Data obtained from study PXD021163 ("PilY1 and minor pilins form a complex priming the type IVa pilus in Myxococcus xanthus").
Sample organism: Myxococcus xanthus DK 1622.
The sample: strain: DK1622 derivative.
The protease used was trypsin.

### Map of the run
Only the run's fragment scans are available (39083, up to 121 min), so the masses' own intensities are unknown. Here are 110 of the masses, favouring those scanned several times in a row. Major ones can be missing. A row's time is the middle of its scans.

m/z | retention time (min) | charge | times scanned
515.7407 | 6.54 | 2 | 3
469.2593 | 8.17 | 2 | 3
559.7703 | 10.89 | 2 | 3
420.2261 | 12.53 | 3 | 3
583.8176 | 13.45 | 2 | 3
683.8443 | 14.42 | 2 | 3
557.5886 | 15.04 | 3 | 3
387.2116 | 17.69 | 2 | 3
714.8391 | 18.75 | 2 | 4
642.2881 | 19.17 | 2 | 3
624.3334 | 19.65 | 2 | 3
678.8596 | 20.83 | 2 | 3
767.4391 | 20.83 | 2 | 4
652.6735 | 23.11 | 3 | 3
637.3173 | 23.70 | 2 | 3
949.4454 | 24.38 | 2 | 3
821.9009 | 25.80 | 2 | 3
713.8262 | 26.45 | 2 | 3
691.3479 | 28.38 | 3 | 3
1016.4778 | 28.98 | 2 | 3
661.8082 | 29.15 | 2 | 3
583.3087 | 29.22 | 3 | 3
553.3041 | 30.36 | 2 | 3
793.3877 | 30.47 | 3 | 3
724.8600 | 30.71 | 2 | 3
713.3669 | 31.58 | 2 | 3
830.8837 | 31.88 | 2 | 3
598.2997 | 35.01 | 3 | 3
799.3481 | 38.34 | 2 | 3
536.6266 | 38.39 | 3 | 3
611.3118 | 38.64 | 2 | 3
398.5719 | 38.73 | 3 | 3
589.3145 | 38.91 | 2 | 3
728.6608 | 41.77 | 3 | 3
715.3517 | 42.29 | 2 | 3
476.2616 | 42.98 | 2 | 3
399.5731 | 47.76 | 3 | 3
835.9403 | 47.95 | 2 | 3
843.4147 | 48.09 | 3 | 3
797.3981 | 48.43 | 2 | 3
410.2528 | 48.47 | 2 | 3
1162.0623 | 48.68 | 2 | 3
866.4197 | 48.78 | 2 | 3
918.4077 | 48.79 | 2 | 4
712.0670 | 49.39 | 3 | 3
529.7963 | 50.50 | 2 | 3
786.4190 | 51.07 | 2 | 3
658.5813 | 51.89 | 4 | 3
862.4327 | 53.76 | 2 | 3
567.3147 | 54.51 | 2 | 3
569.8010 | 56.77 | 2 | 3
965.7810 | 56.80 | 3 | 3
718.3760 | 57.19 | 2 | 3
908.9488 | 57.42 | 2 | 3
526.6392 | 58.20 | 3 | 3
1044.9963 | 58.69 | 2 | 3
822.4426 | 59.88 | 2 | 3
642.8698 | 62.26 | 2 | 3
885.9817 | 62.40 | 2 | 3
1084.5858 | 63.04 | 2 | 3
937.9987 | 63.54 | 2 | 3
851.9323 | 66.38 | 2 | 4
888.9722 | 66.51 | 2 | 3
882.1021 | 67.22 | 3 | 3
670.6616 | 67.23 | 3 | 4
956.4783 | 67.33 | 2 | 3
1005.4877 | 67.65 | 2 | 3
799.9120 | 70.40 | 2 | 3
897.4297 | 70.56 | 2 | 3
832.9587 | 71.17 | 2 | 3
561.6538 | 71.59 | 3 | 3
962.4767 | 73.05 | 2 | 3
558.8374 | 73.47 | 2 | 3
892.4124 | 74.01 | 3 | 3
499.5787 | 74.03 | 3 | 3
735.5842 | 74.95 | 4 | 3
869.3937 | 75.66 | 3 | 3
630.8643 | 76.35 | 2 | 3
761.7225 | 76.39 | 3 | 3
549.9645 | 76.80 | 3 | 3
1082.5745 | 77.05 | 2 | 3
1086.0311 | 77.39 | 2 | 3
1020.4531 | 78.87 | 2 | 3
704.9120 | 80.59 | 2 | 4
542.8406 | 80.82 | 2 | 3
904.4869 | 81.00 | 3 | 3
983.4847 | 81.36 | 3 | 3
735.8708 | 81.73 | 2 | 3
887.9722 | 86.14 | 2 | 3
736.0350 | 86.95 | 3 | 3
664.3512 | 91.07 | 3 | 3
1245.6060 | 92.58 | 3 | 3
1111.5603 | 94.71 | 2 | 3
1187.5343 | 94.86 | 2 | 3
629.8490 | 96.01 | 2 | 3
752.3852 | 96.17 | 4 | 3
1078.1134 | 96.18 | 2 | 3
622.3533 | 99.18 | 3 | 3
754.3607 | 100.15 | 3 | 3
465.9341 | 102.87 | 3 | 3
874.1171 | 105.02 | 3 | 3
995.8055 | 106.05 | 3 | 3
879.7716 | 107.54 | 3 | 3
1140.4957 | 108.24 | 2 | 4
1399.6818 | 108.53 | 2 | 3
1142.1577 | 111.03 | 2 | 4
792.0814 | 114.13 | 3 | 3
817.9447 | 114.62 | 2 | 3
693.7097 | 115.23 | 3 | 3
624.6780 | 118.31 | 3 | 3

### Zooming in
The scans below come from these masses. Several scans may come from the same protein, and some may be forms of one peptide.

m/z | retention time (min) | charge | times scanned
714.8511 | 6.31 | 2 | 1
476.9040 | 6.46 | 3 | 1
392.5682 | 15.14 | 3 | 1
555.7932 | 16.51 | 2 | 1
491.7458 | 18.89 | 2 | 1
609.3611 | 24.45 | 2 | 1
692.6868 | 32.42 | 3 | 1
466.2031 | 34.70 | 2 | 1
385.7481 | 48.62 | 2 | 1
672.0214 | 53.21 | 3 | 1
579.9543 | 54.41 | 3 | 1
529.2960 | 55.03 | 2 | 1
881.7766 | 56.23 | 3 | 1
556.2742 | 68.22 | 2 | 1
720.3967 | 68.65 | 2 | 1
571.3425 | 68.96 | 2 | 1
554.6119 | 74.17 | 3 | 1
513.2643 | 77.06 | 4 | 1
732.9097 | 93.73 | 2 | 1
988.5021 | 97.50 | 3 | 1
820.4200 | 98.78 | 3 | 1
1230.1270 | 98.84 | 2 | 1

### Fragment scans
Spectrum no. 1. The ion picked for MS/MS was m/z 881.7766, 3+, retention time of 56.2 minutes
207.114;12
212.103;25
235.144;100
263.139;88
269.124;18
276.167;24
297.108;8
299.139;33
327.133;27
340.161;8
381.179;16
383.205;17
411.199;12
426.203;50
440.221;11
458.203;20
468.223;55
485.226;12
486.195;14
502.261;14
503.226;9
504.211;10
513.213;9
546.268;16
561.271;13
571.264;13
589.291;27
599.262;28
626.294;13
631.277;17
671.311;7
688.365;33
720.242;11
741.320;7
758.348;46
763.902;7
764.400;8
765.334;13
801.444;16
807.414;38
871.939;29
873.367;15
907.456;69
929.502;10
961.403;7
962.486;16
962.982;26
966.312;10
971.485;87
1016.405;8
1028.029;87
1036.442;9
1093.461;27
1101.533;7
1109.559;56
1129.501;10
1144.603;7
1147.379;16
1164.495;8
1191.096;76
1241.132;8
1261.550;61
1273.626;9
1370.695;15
Fragment matches: a2 = 235.144, b2 = 263.139, b19(2+) = 1028.029, y19(2+) = 971.485, y22(2+) = 1191.096, y18(2+) = 907.456, y21(2+) = 1109.559, b3 = 426.203, y16(2+) = 807.414, internal YY-CO = 299.139, y6 = 688.365, y17(2+) = 871.939, internal YY = 327.133, y5 = 589.291, y19-NH3(2+) = 962.982, y2 = 276.167, internal RPE = 383.205, y7 = 801.444, y19-H2O(2+) = 962.486, b11 = 1370.695, y4 = 502.261, b4-H2O = 571.264, internal YYL = 440.221, y9 = 929.502, b10 = 1273.626, y15(2+) isotope = 764.400, y12 = 1144.603, y15(2+) = 763.902
Best candidate: YVYYLQAESRPEGASGAIVSPETR
Probability: 99%
Source protein: Tetratricopeptide repeat protein (MXAN_1327, Q1DCN9)

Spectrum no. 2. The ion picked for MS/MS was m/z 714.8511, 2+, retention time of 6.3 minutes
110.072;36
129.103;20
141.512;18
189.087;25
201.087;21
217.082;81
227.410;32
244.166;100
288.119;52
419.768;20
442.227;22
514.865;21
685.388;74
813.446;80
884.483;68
Fragment matches: y2 = 244.166, b2 = 217.082, y8 = 813.446, y6 = 685.388, y9 = 884.483, b3 = 288.119, a2 = 189.087, internal PSKE = 442.227, internal EA = 201.087, y1-H2O = 129.103
Best candidate: SEAEQAGAPSKEPK
Probability: 90%
Source protein: Transcriptional regulator (MXAN_5814, Q1D072)

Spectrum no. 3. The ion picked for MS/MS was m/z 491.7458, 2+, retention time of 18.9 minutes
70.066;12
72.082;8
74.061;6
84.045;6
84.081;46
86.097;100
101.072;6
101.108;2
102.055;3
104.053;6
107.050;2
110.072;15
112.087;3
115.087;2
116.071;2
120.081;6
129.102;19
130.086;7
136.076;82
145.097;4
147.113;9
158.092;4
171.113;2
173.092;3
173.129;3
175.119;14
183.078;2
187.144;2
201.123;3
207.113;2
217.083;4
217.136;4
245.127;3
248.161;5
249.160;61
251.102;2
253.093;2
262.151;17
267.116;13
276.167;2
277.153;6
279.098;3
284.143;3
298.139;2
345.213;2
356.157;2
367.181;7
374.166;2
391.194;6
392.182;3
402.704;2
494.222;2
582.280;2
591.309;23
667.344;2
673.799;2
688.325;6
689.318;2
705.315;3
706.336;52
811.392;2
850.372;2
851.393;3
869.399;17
Fragment matches: immonium L/I = 86.097, immonium Y = 136.076, a2 = 249.160, y6 = 706.336, y5 = 591.309, y2 = 262.151, y7 = 869.399, y1 = 175.119, immonium V = 72.082, y3 = 391.194, b2 = 277.153, immonium T = 74.061, y6-H2O = 688.325, immonium E-H2O = 84.045, y1-NH3 = 158.092, internal DT = 217.083, internal TV-CO = 173.129, b3 = 392.182, internal YD = 279.098, y2-NH3 = 245.127, internal TV = 201.123, immonium R-NH3 = 112.087, immonium E = 102.055, y7-H2O = 851.393, internal YD-CO = 251.102
Best candidate: LYDTVESR
Probability: 99%
Source protein: Transcriptional regulator (MXAN_5814, Q1D072)

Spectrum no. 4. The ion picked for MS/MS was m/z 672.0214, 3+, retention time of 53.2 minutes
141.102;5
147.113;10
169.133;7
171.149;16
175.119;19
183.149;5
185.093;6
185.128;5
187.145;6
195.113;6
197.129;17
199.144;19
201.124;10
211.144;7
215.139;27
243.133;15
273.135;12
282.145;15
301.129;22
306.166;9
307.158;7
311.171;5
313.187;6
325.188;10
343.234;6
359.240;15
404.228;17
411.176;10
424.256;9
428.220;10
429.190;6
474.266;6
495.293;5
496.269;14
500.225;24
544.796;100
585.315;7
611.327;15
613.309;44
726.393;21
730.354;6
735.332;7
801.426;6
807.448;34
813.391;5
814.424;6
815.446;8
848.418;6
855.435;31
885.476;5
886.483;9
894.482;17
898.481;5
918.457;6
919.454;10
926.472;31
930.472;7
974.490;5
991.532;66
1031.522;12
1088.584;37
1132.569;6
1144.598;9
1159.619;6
Fragment matches: y10(2+) = 544.796, y9 = 991.532, b5 = 613.309, y10 = 1088.584, y7 = 807.448, b7 = 855.435, b8 = 926.472, internal LE-CO = 215.139, b4 = 500.225, b2 = 301.129, b6 = 726.393, y1 = 175.119, internal PV = 197.129, y7(2+) = 404.228, y8 = 894.482, internal LE = 243.133, y3 = 359.240, y5 = 611.327, internal PPS = 282.145, y9(2+) = 496.269, a2 = 273.135, b3-H2O = 411.176, b7(2+) = 428.220, y5(2+) = 306.166, a5 = 585.315, b5(2+) = 307.158, internal PV-CO = 169.133, y11 = 1159.619, internal QAI = 313.187, internal PP = 195.113, internal PS = 185.093, b3 = 429.190, y4 = 474.266, internal AI = 185.128, a8 = 898.481
Best candidate: HYQAILEAPPSPVHDLAR
Probability: 99%
Source protein: Tetratricopeptide repeat protein (MXAN_1327, Q1DCN9)
Apparently also in the isolation window: VVLTEC(+57.02)IANPVK (2+), giving y1 = 147.113, b2 = 199.144, y3 = 343.234, y7 = 801.426, y8 = 930.472, y9 = 1031.522, y10 = 1144.598

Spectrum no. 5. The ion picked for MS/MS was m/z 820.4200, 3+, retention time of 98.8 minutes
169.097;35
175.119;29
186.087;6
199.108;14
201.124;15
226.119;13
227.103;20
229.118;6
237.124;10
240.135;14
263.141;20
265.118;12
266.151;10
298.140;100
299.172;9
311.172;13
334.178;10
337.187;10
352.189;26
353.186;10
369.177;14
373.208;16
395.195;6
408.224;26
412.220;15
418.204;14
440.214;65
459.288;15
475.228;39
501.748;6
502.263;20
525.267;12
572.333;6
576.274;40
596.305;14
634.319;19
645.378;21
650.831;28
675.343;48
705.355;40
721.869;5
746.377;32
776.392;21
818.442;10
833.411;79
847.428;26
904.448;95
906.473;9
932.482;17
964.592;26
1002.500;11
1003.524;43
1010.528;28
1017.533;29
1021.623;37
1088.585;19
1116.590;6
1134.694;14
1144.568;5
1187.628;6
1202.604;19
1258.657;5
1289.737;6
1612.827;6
Fragment matches: internal PAE = 298.140, y10 = 904.448, y9 = 833.411, b5 = 440.214, y7 = 675.343, y6 = 576.274, b8 = 705.355, y5 = 475.228, internal AP = 169.097, y8 = 746.377, y11 = 1017.533, y1 = 175.119, y22(2+) = 1010.528, internal PPAAA = 408.224, b10 = 847.428, b9 = 776.392, internal EP = 227.103, y13 = 1202.604, b7 = 634.319, internal VT = 201.124, a5 = 412.220, internal EP-CO = 199.108, b3 = 240.135, internal PEALNA = 596.305, y4 = 418.204, internal APAE = 369.177, b4 = 311.172, internal PEALN = 525.267, internal PPA = 266.151, internal PPAA = 337.187, internal ALN = 299.172, y17 = 1612.827, internal NA = 186.087, internal PAEP = 395.195, b13 = 1144.568
Best candidate: AAPAEPPAAAPEALNALASAVTGGGER
Probability: 99%
Source protein: Uncharacterized protein (MXAN_2598, Q1D956)

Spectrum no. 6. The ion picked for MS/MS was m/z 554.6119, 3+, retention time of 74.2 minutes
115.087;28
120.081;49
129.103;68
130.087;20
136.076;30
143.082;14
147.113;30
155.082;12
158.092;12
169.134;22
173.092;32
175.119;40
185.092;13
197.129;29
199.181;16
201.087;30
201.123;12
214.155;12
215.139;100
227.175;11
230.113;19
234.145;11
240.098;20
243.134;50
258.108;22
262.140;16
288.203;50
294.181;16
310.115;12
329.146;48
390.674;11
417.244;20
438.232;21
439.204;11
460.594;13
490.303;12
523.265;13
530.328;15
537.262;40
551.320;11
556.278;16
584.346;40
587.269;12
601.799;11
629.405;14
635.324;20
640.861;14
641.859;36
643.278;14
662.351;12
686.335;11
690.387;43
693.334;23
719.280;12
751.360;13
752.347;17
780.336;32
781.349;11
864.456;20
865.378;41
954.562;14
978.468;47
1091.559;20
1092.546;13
Fragment matches: a2 = 215.139, y1-H2O = 129.103, b2 = 243.134, immonium F = 120.081, internal AEQ = 329.146, y8 = 978.468, y7 = 865.378, y1 = 147.113, y5 = 693.334, y1-NH3 = 130.087, y9 = 1091.559, y2 = 262.140, y4 = 556.278, internal GDH = 310.115, y10-NH3(2+) = 601.799
Best candidate: LEAEQILGDHFFDK
Probability: 99%
Source protein: Tetratricopeptide repeat protein (MXAN_1327, Q1DCN9)
Apparently also in the isolation window: TQLDEVLGQQIGFSK (3+), giving b2 = 230.113, y2 = 234.145, y4 = 438.232, y5 = 551.320, b5 = 587.269, b6 = 686.335, y8 = 864.456

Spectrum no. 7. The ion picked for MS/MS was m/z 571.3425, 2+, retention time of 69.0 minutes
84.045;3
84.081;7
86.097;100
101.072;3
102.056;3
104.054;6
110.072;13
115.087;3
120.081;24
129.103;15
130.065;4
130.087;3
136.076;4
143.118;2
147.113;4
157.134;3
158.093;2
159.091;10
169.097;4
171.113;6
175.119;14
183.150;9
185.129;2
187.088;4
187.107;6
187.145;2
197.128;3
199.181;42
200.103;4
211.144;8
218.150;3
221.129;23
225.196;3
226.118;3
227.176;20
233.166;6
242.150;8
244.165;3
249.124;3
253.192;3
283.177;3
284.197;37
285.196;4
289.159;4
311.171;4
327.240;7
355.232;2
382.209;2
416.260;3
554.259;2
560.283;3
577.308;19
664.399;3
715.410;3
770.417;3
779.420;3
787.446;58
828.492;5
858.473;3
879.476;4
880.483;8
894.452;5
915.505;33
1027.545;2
Fragment matches: immonium L/I = 86.097, y7 = 787.446, a2 = 199.181, b3 = 284.197, y9 = 915.505, immonium F = 120.081, b2 = 227.176, y5 = 577.308, y1 = 175.119, internal PL-CO = 183.150, internal LGA = 242.150, internal PL = 211.144, a4 = 327.240, internal LG = 171.113, y5(2+) = 289.159, internal AP = 169.097, y5-NH3 = 560.283, internal GAP = 226.118, y7-NH3 = 770.417, b4 = 355.232, internal LG-CO = 143.118, y1-NH3 = 158.093
Best candidate: LLGAPLPASFR
Probability: 98%
Source protein: Tetratricopeptide repeat protein (MXAN_1327, Q1DCN9)

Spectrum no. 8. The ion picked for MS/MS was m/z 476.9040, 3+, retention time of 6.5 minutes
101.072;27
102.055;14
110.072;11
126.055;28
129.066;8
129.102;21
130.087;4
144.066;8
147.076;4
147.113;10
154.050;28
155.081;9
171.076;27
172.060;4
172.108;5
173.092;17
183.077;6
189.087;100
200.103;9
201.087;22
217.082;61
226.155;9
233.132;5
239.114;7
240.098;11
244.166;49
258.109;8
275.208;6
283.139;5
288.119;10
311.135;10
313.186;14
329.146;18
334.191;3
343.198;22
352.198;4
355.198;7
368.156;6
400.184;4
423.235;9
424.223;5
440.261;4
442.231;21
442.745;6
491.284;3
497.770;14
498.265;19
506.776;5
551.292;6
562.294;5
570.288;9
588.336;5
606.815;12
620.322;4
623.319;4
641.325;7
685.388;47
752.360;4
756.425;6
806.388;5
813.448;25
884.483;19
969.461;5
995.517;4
The same neutral mass as scan 2, in a different charge state and at about the same time. Recurring here: that scan's b2, b3, y2, y6, y8 and y9.
Fragment matches: a2 = 189.087, b2 = 217.082, y2 = 244.166, y6 = 685.388, immonium Q = 101.072, y8 = 813.448, internal EA = 201.087, y6(2+) = 343.198, y1-H2O = 129.102, internal PSKE = 442.231, y9 = 884.483, y10-NH3(2+) = 498.265, internal AEQ = 329.146, internal EA-CO = 173.092, internal PSK = 313.186, y10-H2O(2+) = 497.770, immonium E = 102.055, y12(2+) = 606.815, internal EQ-H2O = 240.098, y1 = 147.113, internal AEQ-H2O = 311.135, b3 = 288.119, y2-H2O = 226.155, internal QA = 200.103, internal AG = 129.066, internal EQ = 258.109, y3-H2O = 355.198, y9(2+) = 442.745, internal EA-H2O = 183.077, y7 = 756.425, y11-H2O(2+) = 562.294, y5 = 588.336, y10(2+) = 506.776, internal QA-CO = 172.108, internal AEQA = 400.184, y10-NH3 = 995.517, y1-NH3 = 130.087, y6-H2O(2+) = 334.191
Best candidate: SEAEQAGAPSKEPK
Probability: 99%
Source protein: Transcriptional regulator (MXAN_5814, Q1D072)

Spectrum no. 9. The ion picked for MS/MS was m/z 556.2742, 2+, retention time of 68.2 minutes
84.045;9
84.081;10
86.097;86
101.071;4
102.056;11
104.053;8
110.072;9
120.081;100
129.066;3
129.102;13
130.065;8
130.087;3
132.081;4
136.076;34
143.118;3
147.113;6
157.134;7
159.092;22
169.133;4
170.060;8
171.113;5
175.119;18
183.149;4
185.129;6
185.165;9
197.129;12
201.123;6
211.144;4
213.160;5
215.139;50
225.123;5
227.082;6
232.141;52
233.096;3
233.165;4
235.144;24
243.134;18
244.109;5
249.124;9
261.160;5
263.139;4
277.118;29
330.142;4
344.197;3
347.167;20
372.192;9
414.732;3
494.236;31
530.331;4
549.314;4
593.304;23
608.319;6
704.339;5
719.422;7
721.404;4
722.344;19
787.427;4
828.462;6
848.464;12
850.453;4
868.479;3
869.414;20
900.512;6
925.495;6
Fragment matches: immonium F = 120.081, immonium L/I = 86.097, y2 = 232.141, a2 = 215.139, y4 = 494.236, internal FE = 277.118, y5 = 593.304, y3 = 347.167, y7 = 869.414, y6 = 722.344, b2 = 243.134, y1 = 175.119, a1 = 102.056, internal FE-CO = 249.124, b3-H2O = 372.192, immonium E-H2O = 84.045, y6-H2O = 704.339, b2-H2O = 225.123, internal LF = 261.160, internal LF-CO = 233.165, y3-NH3 = 330.142
Best candidate: ELFEVFN(+0.98)GR
Probability: 99%
Source protein: Dihydrolipoamide acetyltransferase (MXAN_1924, Q1DB05)

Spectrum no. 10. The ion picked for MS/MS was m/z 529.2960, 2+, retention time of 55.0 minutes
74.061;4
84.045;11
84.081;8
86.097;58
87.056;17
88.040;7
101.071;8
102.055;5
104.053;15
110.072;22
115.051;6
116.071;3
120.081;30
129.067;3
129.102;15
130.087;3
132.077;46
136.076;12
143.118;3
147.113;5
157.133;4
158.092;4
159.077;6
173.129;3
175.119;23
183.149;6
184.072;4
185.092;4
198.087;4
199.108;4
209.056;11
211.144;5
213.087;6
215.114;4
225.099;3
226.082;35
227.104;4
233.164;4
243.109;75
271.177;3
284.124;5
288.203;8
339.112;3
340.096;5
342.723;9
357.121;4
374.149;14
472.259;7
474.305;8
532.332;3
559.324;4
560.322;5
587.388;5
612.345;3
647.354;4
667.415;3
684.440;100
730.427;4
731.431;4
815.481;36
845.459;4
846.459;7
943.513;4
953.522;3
Fragment matches: y6 = 684.440, b2 = 243.109, immonium L/I = 86.097, y7 = 815.481, b2-NH3 = 226.082, y1 = 175.119, a1 = 87.056, immonium M = 104.053, b3 = 374.149, immonium Q-NH3 = 84.045, y6(2+) = 342.723, y2 = 288.203, y4 = 474.305, immonium Q = 101.071, internal PL-CO = 183.149, y5 = 587.388, internal PL = 211.144, b3-NH3 = 357.121, y1-NH3 = 158.092, a2 = 215.114, b2-H2O = 225.099, y6-NH3 = 667.415, y2-NH3 = 271.177
Best candidate: NQMPLSVLR
Probability: 99%
Source protein: Transcriptional regulator (MXAN_5814, Q1D072)

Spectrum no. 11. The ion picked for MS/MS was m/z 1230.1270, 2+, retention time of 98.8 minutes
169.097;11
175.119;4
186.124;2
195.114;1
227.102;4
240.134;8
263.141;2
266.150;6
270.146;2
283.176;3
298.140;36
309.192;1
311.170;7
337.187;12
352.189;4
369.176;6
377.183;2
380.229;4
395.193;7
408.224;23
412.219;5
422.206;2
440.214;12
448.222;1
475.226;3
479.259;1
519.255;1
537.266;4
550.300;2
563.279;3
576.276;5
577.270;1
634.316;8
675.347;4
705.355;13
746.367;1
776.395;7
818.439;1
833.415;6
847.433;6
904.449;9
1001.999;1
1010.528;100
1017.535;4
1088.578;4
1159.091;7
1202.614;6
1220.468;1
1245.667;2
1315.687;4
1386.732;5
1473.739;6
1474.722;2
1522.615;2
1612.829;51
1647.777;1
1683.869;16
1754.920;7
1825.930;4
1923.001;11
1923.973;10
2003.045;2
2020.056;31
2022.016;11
Same neutral mass as scan 5, at another charge and at about the same time. Recurring here: scan 5's y6, y7, y9, y10, y11, y13, y17 and y22(2+).
Fragment matches: y22(2+) = 1010.528, y17 = 1612.829, internal PAE = 298.140, y22 = 2020.056, internal PPAAA = 408.224, y18 = 1683.869, b8 = 705.355, b5 = 440.214, internal PPAA = 337.187, internal AP = 169.097, y21 = 1923.001, y10 = 904.449, b3 = 240.134, b7 = 634.316, y19 = 1754.920, internal PAEP = 395.193, b9 = 776.395, b4 = 311.170, y25(2+) = 1159.091, internal PPA = 266.150, internal APAE = 369.176, b10 = 847.433, y13 = 1202.614, y9 = 833.415, y15 = 1386.732, a5 = 412.219, y6 = 576.276, y20 = 1825.930, b6 = 537.266, y14 = 1315.687, y11 = 1017.535, internal EP = 227.102, y7 = 675.347, y1 = 175.119, y12 = 1088.578, y5 = 475.226, a4 = 283.176, y22-NH3 = 2003.045, b5-H2O = 422.206, y22-NH3(2+) = 1001.999, b6-H2O = 519.255, internal PP = 195.114
Best candidate: AAPAEPPAAAPEALNALASAVTGGGER
Probability: 99%
Source protein: Uncharacterized protein (MXAN_2598, Q1D956)

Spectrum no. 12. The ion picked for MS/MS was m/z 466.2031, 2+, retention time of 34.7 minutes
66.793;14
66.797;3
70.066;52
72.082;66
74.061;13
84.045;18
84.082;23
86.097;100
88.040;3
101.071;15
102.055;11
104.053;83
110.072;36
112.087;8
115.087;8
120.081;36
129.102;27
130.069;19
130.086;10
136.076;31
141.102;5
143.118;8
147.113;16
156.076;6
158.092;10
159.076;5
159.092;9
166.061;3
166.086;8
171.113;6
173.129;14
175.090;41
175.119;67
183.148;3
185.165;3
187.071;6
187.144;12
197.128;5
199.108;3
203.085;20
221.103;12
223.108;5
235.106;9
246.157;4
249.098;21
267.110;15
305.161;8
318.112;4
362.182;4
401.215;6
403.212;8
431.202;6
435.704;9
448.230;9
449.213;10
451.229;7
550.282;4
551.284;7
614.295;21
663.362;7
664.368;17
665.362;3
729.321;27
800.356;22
Fragment matches: immonium M = 104.053, y1 = 175.119, a2 = 175.090, immonium F = 120.081, immonium Y = 136.076, y5 = 729.321, y6 = 800.356, y4 = 614.295, b2 = 203.085, immonium E-H2O = 84.045, immonium E = 102.055, y1-NH3 = 158.092, immonium R-NH3 = 112.087, y3 = 451.229, b3 = 318.112, immonium D = 88.040
Best candidate: MADYFER
Probability: 99%
Source protein: Uncharacterized protein (MXAN_2598, Q1D956)

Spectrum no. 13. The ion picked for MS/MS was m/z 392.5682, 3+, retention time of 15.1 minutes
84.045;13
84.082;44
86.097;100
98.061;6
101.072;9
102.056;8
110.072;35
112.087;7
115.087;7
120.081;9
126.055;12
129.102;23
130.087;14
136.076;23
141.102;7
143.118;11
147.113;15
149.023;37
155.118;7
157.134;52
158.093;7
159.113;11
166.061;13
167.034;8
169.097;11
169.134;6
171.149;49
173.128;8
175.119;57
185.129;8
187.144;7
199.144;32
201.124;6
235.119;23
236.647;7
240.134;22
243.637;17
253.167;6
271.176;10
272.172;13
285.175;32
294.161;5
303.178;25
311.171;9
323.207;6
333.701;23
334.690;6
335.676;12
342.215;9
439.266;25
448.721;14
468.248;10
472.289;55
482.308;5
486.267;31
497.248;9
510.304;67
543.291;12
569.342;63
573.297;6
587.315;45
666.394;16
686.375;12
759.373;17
Fragment matches: b6 = 510.304, y5 = 569.342, y1 = 175.119, y4 = 472.289, immonium K-NH3 = 84.082, y5(2+) = 285.175, b5 = 439.266, y6(2+) = 333.701, internal AAP = 240.134, y6 = 666.394, b3 = 271.176, internal AAPA = 311.171, y1-NH3 = 158.093, y4(2+) = 236.647, immonium R-NH3 = 112.087, b3-H2O = 253.167, a6 = 482.308
Best candidate: KAAPAAPPPVTR
Probability: 99%
Source protein: Dihydrolipoamide acetyltransferase (MXAN_1924, Q1DB05)

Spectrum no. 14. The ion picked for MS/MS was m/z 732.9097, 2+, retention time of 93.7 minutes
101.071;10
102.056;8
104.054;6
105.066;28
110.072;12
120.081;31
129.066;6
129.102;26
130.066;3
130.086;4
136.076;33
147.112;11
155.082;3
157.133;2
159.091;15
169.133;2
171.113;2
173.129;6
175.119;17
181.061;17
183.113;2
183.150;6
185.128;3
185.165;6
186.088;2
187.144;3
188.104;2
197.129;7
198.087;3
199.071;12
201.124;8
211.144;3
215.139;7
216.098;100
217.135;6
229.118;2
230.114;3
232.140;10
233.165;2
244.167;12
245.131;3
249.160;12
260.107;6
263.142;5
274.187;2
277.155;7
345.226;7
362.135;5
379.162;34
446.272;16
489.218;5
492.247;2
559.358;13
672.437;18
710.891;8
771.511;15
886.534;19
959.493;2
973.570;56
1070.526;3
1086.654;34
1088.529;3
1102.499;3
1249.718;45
Fragment matches: b2 = 216.098, y9 = 973.570, y11 = 1249.718, b3 = 379.162, y10 = 1086.654, immonium Y = 136.076, y8 = 886.534, y6 = 672.437, y1 = 175.119, y4 = 446.272, y7 = 771.511, y5 = 559.358, internal YL-CO = 249.160, b2-NH3 = 199.071, immonium Q = 101.071, y2 = 232.140, internal LS = 201.124, internal LT-H2O = 197.129, internal LT = 215.139, y3 = 345.226, internal YL = 277.155, internal LS-CO = 173.129, b3-NH3 = 362.135, b2-H2O = 198.087, internal LT-CO = 187.144, a2 = 188.104, internal LS-H2O = 183.113, internal LG = 171.113, b4 = 492.247
Best candidate: SQYLSDVLLTLGR
Probability: 99%
Source protein: Tetratricopeptide repeat protein (MXAN_1327, Q1DCN9)

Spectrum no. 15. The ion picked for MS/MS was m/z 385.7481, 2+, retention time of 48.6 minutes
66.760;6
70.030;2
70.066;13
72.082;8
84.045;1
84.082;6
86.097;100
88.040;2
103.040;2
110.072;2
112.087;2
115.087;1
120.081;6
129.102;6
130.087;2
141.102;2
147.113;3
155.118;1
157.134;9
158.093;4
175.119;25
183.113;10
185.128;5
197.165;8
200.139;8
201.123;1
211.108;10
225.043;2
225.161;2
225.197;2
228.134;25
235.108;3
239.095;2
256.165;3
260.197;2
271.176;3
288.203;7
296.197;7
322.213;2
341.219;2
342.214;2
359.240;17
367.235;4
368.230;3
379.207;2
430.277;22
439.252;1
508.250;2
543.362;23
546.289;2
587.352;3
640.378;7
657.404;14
Fragment matches: immonium L/I = 86.097, y1 = 175.119, b2 = 228.134, y5 = 543.362, y4 = 430.277, y3 = 359.240, y6 = 657.404, b2-NH3 = 211.108, internal LA-CO = 157.134, a2 = 200.139, y2 = 288.203, y6-NH3 = 640.378, internal LA = 185.128, y1-NH3 = 158.093, y2-NH3 = 271.176, internal LAA = 256.165, y3-NH3 = 342.214, immonium R-NH3 = 112.087, b3 = 341.219
Best candidate: LNLAALR
Probability: 99%
Source protein: Tetratricopeptide repeat protein (MXAN_1327, Q1DCN9)

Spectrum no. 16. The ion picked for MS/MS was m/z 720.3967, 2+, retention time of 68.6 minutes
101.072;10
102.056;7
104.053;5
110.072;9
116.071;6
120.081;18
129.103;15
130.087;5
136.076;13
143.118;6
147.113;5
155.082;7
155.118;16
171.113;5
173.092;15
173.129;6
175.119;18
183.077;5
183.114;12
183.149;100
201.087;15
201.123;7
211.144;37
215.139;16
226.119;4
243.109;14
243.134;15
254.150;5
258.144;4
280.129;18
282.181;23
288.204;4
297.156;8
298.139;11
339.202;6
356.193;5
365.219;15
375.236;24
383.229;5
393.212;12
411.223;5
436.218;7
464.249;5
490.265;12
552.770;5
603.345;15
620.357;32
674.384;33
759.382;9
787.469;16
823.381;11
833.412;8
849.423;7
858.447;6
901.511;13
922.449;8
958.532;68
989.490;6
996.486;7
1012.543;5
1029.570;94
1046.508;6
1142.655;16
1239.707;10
Fragment matches: internal PI-CO = 183.149, y10 = 1029.570, y9 = 958.532, internal PI = 211.144, y6 = 674.384, y12(2+) = 620.357, y3 = 375.236, internal API = 282.181, b3-H2O = 280.129, y1 = 175.119, y11 = 1142.655, y7 = 787.469, y5 = 603.345, b2 = 201.087, a2 = 173.092, internal AGN = 243.109, y8 = 901.511, b4-H2O = 393.212, internal SL-H2O = 183.114, y4 = 490.265, b3 = 298.139, y12 = 1239.707, internal SL = 201.123, a1 = 102.056, internal PIAG = 339.202, internal SL-CO = 173.129, y10-NH3 = 1012.543, b2-H2O = 183.077, b4 = 411.223, b5-H2O = 464.249, a4 = 383.229, internal IAGN = 356.193, y2 = 288.204
Best candidate: EAPIAGNLALDSLR
Probability: 99%
Source protein: Tetratricopeptide repeat protein (MXAN_1327, Q1DCN9)

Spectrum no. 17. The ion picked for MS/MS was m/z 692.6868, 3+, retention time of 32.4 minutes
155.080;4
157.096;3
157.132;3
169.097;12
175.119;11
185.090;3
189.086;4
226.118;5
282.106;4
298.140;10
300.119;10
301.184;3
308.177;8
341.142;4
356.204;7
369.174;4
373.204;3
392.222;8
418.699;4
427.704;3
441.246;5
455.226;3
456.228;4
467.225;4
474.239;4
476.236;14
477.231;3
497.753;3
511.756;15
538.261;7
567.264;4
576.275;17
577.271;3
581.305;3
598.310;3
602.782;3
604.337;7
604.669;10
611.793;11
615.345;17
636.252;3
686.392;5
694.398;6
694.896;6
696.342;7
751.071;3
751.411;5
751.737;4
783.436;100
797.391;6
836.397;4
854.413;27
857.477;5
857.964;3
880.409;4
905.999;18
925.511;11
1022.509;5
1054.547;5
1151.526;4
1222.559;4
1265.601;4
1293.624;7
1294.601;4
Fragment matches: y7 = 783.436, b10 = 854.413, y5 = 615.345, b13(2+) = 576.275, b12(2+) = 511.756, b11(2+) = 476.236, internal PA = 169.097, y9 = 925.511, b14(2+) = 611.793, y1 = 175.119, internal PAE = 298.140, y7(2+) = 392.222, y5(2+) = 308.177, b4 = 356.204, b8 = 696.342, b15 = 1293.624, b9 = 797.391, y10 = 1054.547, internal PGA = 226.118, y6 = 686.392, b12 = 1022.509, internal PG = 155.080, b13-H2O(2+) = 567.264, b10-H2O = 836.397, b11-H2O(2+) = 467.225, b10-H2O(2+) = 418.699, b10(2+) = 427.704, b14-H2O(2+) = 602.782
Best candidate: AGARPGADTGPAEAAPAPTLER
Probability: 99%
Source protein: Uncharacterized protein (MXAN_2598, Q1D956)

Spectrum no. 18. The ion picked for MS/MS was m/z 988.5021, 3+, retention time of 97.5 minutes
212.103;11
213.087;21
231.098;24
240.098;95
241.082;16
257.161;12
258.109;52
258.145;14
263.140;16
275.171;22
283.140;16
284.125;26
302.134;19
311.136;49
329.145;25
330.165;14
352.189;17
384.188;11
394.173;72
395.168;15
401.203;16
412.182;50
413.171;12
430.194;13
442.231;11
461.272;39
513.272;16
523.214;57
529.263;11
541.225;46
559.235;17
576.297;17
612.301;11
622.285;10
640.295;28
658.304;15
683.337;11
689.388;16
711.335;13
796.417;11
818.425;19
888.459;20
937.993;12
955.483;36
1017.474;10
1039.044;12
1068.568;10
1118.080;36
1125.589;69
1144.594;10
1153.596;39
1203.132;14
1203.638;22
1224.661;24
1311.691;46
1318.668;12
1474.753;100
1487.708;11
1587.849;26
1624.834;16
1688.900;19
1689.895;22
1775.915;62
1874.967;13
Fragment matches: none made
Best candidate: none found

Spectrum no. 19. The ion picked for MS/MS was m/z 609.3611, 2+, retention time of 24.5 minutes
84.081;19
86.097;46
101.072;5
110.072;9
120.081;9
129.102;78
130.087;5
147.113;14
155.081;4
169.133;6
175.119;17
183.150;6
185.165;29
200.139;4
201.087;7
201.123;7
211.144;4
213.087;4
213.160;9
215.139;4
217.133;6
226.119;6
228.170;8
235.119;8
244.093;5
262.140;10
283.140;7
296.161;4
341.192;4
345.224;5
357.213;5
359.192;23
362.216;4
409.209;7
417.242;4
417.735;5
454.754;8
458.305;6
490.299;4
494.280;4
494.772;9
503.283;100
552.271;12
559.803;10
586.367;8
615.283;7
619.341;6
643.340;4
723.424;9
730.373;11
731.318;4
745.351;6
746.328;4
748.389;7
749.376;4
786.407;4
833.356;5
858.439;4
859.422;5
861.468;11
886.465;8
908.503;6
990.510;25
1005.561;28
Fragment matches: y9(2+) = 503.283, immonium L/I = 86.097, a2 = 185.165, y9 = 1005.561, y1 = 175.119, y9-NH3(2+) = 494.772, y6 = 723.424, b2 = 213.160, immonium H = 110.072, y5 = 586.367, y8(2+) = 454.754, internal PGQ = 283.140, y4 = 458.305, y8 = 908.503, immonium Q = 101.072, y7-NH3(2+) = 417.735, y3 = 345.224, y6(2+) = 362.216, internal PG = 155.081
Best candidate: IVPGQHQLAVR
Probability: 99%
Source protein: Dihydrolipoamide acetyltransferase (MXAN_1924, Q1DB05)
Apparently also in the isolation window: SSSAGVSPEEIR (2+), giving y3 = 417.242, y5 = 643.340, y6 = 730.373, y8 = 886.465

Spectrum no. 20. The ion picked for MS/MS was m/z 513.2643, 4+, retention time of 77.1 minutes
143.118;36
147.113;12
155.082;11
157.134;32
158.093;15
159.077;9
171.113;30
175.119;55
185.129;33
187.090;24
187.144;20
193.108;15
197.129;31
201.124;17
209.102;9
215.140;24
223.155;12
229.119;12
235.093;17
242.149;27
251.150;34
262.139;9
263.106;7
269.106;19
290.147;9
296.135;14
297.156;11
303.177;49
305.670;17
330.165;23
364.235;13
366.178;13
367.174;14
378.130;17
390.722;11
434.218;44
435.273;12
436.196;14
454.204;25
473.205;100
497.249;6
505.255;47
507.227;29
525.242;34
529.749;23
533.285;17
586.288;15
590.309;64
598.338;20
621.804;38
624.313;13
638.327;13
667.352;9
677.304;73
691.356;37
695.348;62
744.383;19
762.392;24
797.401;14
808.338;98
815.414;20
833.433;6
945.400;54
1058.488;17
Fragment matches: y9(2+) = 473.205, y8 = 808.338, y7 = 677.304, b8 = 695.348, y1 = 175.119, y9 = 945.400, y3 = 303.177, y5 = 505.255, y4 = 434.218, y12(2+) = 621.804, internal LG-CO = 143.118, b6 = 525.242, internal LH = 251.150, internal AL = 185.129, internal AL-CO = 157.134, internal LG = 171.113, b6-H2O = 507.227, internal ALG = 242.149, b5 = 454.204, y10(2+) = 529.749, internal HM = 269.106, y10 = 1058.488, y1-NH3 = 158.093, y11(2+) = 586.288, b5-H2O = 436.196, b4 = 367.174, internal SAH = 296.135, internal LLH = 364.235, b7 = 638.327, internal ALLH = 435.273, internal LH-CO = 223.155, b2 = 159.077, a8 = 667.352, y4-NH3(2+) = 209.102, a6 = 497.249, y17-H2O(2+) = 833.433
Best candidate: ASAHSALGLALLHMGDAMGAR
Probability: 99%
Source protein: Tetratricopeptide repeat protein (MXAN_1327, Q1DCN9)

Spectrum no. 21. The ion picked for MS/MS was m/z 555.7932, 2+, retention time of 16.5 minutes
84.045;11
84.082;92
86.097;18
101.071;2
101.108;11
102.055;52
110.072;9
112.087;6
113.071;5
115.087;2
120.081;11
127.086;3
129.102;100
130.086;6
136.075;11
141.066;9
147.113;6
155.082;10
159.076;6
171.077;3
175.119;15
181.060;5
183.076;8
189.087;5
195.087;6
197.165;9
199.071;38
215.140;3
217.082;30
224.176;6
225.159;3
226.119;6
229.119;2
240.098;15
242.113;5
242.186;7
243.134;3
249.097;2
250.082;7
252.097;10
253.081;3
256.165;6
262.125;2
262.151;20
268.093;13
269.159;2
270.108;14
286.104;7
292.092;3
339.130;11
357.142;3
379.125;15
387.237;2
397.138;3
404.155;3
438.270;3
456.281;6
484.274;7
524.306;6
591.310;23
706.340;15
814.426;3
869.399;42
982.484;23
Relative to scan 3, this peptide measures about 128.09 Da heavier. Recurring here: scan 3's y1, y2, y5, y6 and y7.
Fragment matches: immonium K-NH3 = 84.082, immonium E = 102.055, y7 = 869.399, y8 = 982.484, y5 = 591.310, y2 = 262.151, immonium L/I = 86.097, y1 = 175.119, y6 = 706.340, immonium E-H2O = 84.045, immonium Y = 136.075, a1 = 101.108, b2 = 242.186, b2-H2O = 224.176, immonium R-NH3 = 112.087, b2-NH3 = 225.159, b3-H2O = 387.237
Best candidate: KLYDTVESR
Probability: 99%
Source protein: Transcriptional regulator (MXAN_5814, Q1D072)

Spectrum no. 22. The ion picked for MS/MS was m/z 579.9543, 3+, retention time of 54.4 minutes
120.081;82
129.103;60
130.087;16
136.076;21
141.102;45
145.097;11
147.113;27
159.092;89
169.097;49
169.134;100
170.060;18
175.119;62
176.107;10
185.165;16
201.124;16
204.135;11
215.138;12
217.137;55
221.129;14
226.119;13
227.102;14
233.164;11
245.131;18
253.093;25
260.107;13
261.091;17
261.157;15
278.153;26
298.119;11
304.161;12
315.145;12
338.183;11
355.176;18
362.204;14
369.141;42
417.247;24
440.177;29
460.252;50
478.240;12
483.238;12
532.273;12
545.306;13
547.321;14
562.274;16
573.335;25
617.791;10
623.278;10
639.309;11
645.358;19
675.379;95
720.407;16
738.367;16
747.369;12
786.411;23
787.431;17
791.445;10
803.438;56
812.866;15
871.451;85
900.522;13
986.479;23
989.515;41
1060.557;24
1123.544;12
Fragment matches: y7 = 871.451, y1 = 175.119, a2 = 217.137, y3 = 417.247, y8 = 986.479, y5 = 645.358, b2 = 245.131, y9(2+) = 562.274, y12-H2O(2+) = 738.367, y4 = 532.273, y12(2+) = 747.369, y9 = 1123.544, y2 = 304.161, y10-NH3(2+) = 617.791
Best candidate: LMEIQHDPELDLER
Probability: 99%
Source protein: Tetratricopeptide repeat protein (MXAN_1327, Q1DCN9)

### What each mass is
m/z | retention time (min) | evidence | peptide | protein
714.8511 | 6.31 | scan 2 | SEAEQAGAPSKEPK | Transcriptional regulator (Q1D072)
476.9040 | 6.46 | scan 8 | SEAEQAGAPSKEPK | Transcriptional regulator (Q1D072)
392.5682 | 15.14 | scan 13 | KAAPAAPPPVTR | Dihydrolipoamide acetyltransferase (Q1DB05)
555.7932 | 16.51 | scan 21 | KLYDTVESR | Transcriptional regulator (Q1D072)
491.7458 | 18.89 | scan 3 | LYDTVESR | Transcriptional regulator (Q1D072)
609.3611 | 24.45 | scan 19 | IVPGQHQLAVR | Dihydrolipoamide acetyltransferase (Q1DB05)
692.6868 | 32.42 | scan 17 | AGARPGADTGPAEAAPAPTLER | Uncharacterized protein (Q1D956)
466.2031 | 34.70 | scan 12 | MADYFER | Uncharacterized protein (Q1D956)
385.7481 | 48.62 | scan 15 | LNLAALR | Tetratricopeptide repeat protein (Q1DCN9)
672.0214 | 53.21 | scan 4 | HYQAILEAPPSPVHDLAR | Tetratricopeptide repeat protein (Q1DCN9)
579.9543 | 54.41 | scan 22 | LMEIQHDPELDLER | Tetratricopeptide repeat protein (Q1DCN9)
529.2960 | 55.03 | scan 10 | NQMPLSVLR | Transcriptional regulator (Q1D072)
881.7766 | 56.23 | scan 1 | YVYYLQAESRPEGASGAIVSPETR | Tetratricopeptide repeat protein (Q1DCN9)
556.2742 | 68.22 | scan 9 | ELFEVFN(+0.98)GR | Dihydrolipoamide acetyltransferase (Q1DB05)
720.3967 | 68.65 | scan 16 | EAPIAGNLALDSLR | Tetratricopeptide repeat protein (Q1DCN9)
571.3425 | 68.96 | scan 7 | LLGAPLPASFR | Tetratricopeptide repeat protein (Q1DCN9)
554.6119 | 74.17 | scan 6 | LEAEQILGDHFFDK | Tetratricopeptide repeat protein (Q1DCN9)
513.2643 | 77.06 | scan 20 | ASAHSALGLALLHMGDAMGAR | Tetratricopeptide repeat protein (Q1DCN9)
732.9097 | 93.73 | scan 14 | SQYLSDVLLTLGR | Tetratricopeptide repeat protein (Q1DCN9)
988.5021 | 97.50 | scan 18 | unknown | -
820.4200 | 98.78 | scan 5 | AAPAEPPAAAPEALNALASAVTGGGER | Uncharacterized protein (Q1D956)
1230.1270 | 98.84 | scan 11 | AAPAEPPAAAPEALNALASAVTGGGER | Uncharacterized protein (Q1D956)

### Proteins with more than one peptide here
- Scans 1, 4, 6, 7, 14, 15, 16, 20 and 22: 9 peptides of Tetratricopeptide repeat protein (MXAN_1327, Q1DCN9). These scans cover residues 89-112, 173-186, 195-212, 314-327, 549-562, 577-587, 667-679, 1010-1030 and 1048-1054 of its 1089 residues.
- Scans 2, 3, 8, 10 and 21: 4 peptides of Transcriptional regulator (MXAN_5814, Q1D072). These scans cover residues 2-15, 24-32 and 77-85 of its 225 residues.
- Scans 5, 11, 12 and 17: 3 peptides of Uncharacterized protein (MXAN_2598, Q1D956). These scans cover residues 114-140, 326-332 and 379-400 of its 409 residues.
- Scans 9, 13 and 19: 3 peptides of Dihydrolipoamide acetyltransferase (MXAN_1924, Q1DB05). These scans cover residues 129-148 and 218-229 of its 234 residues.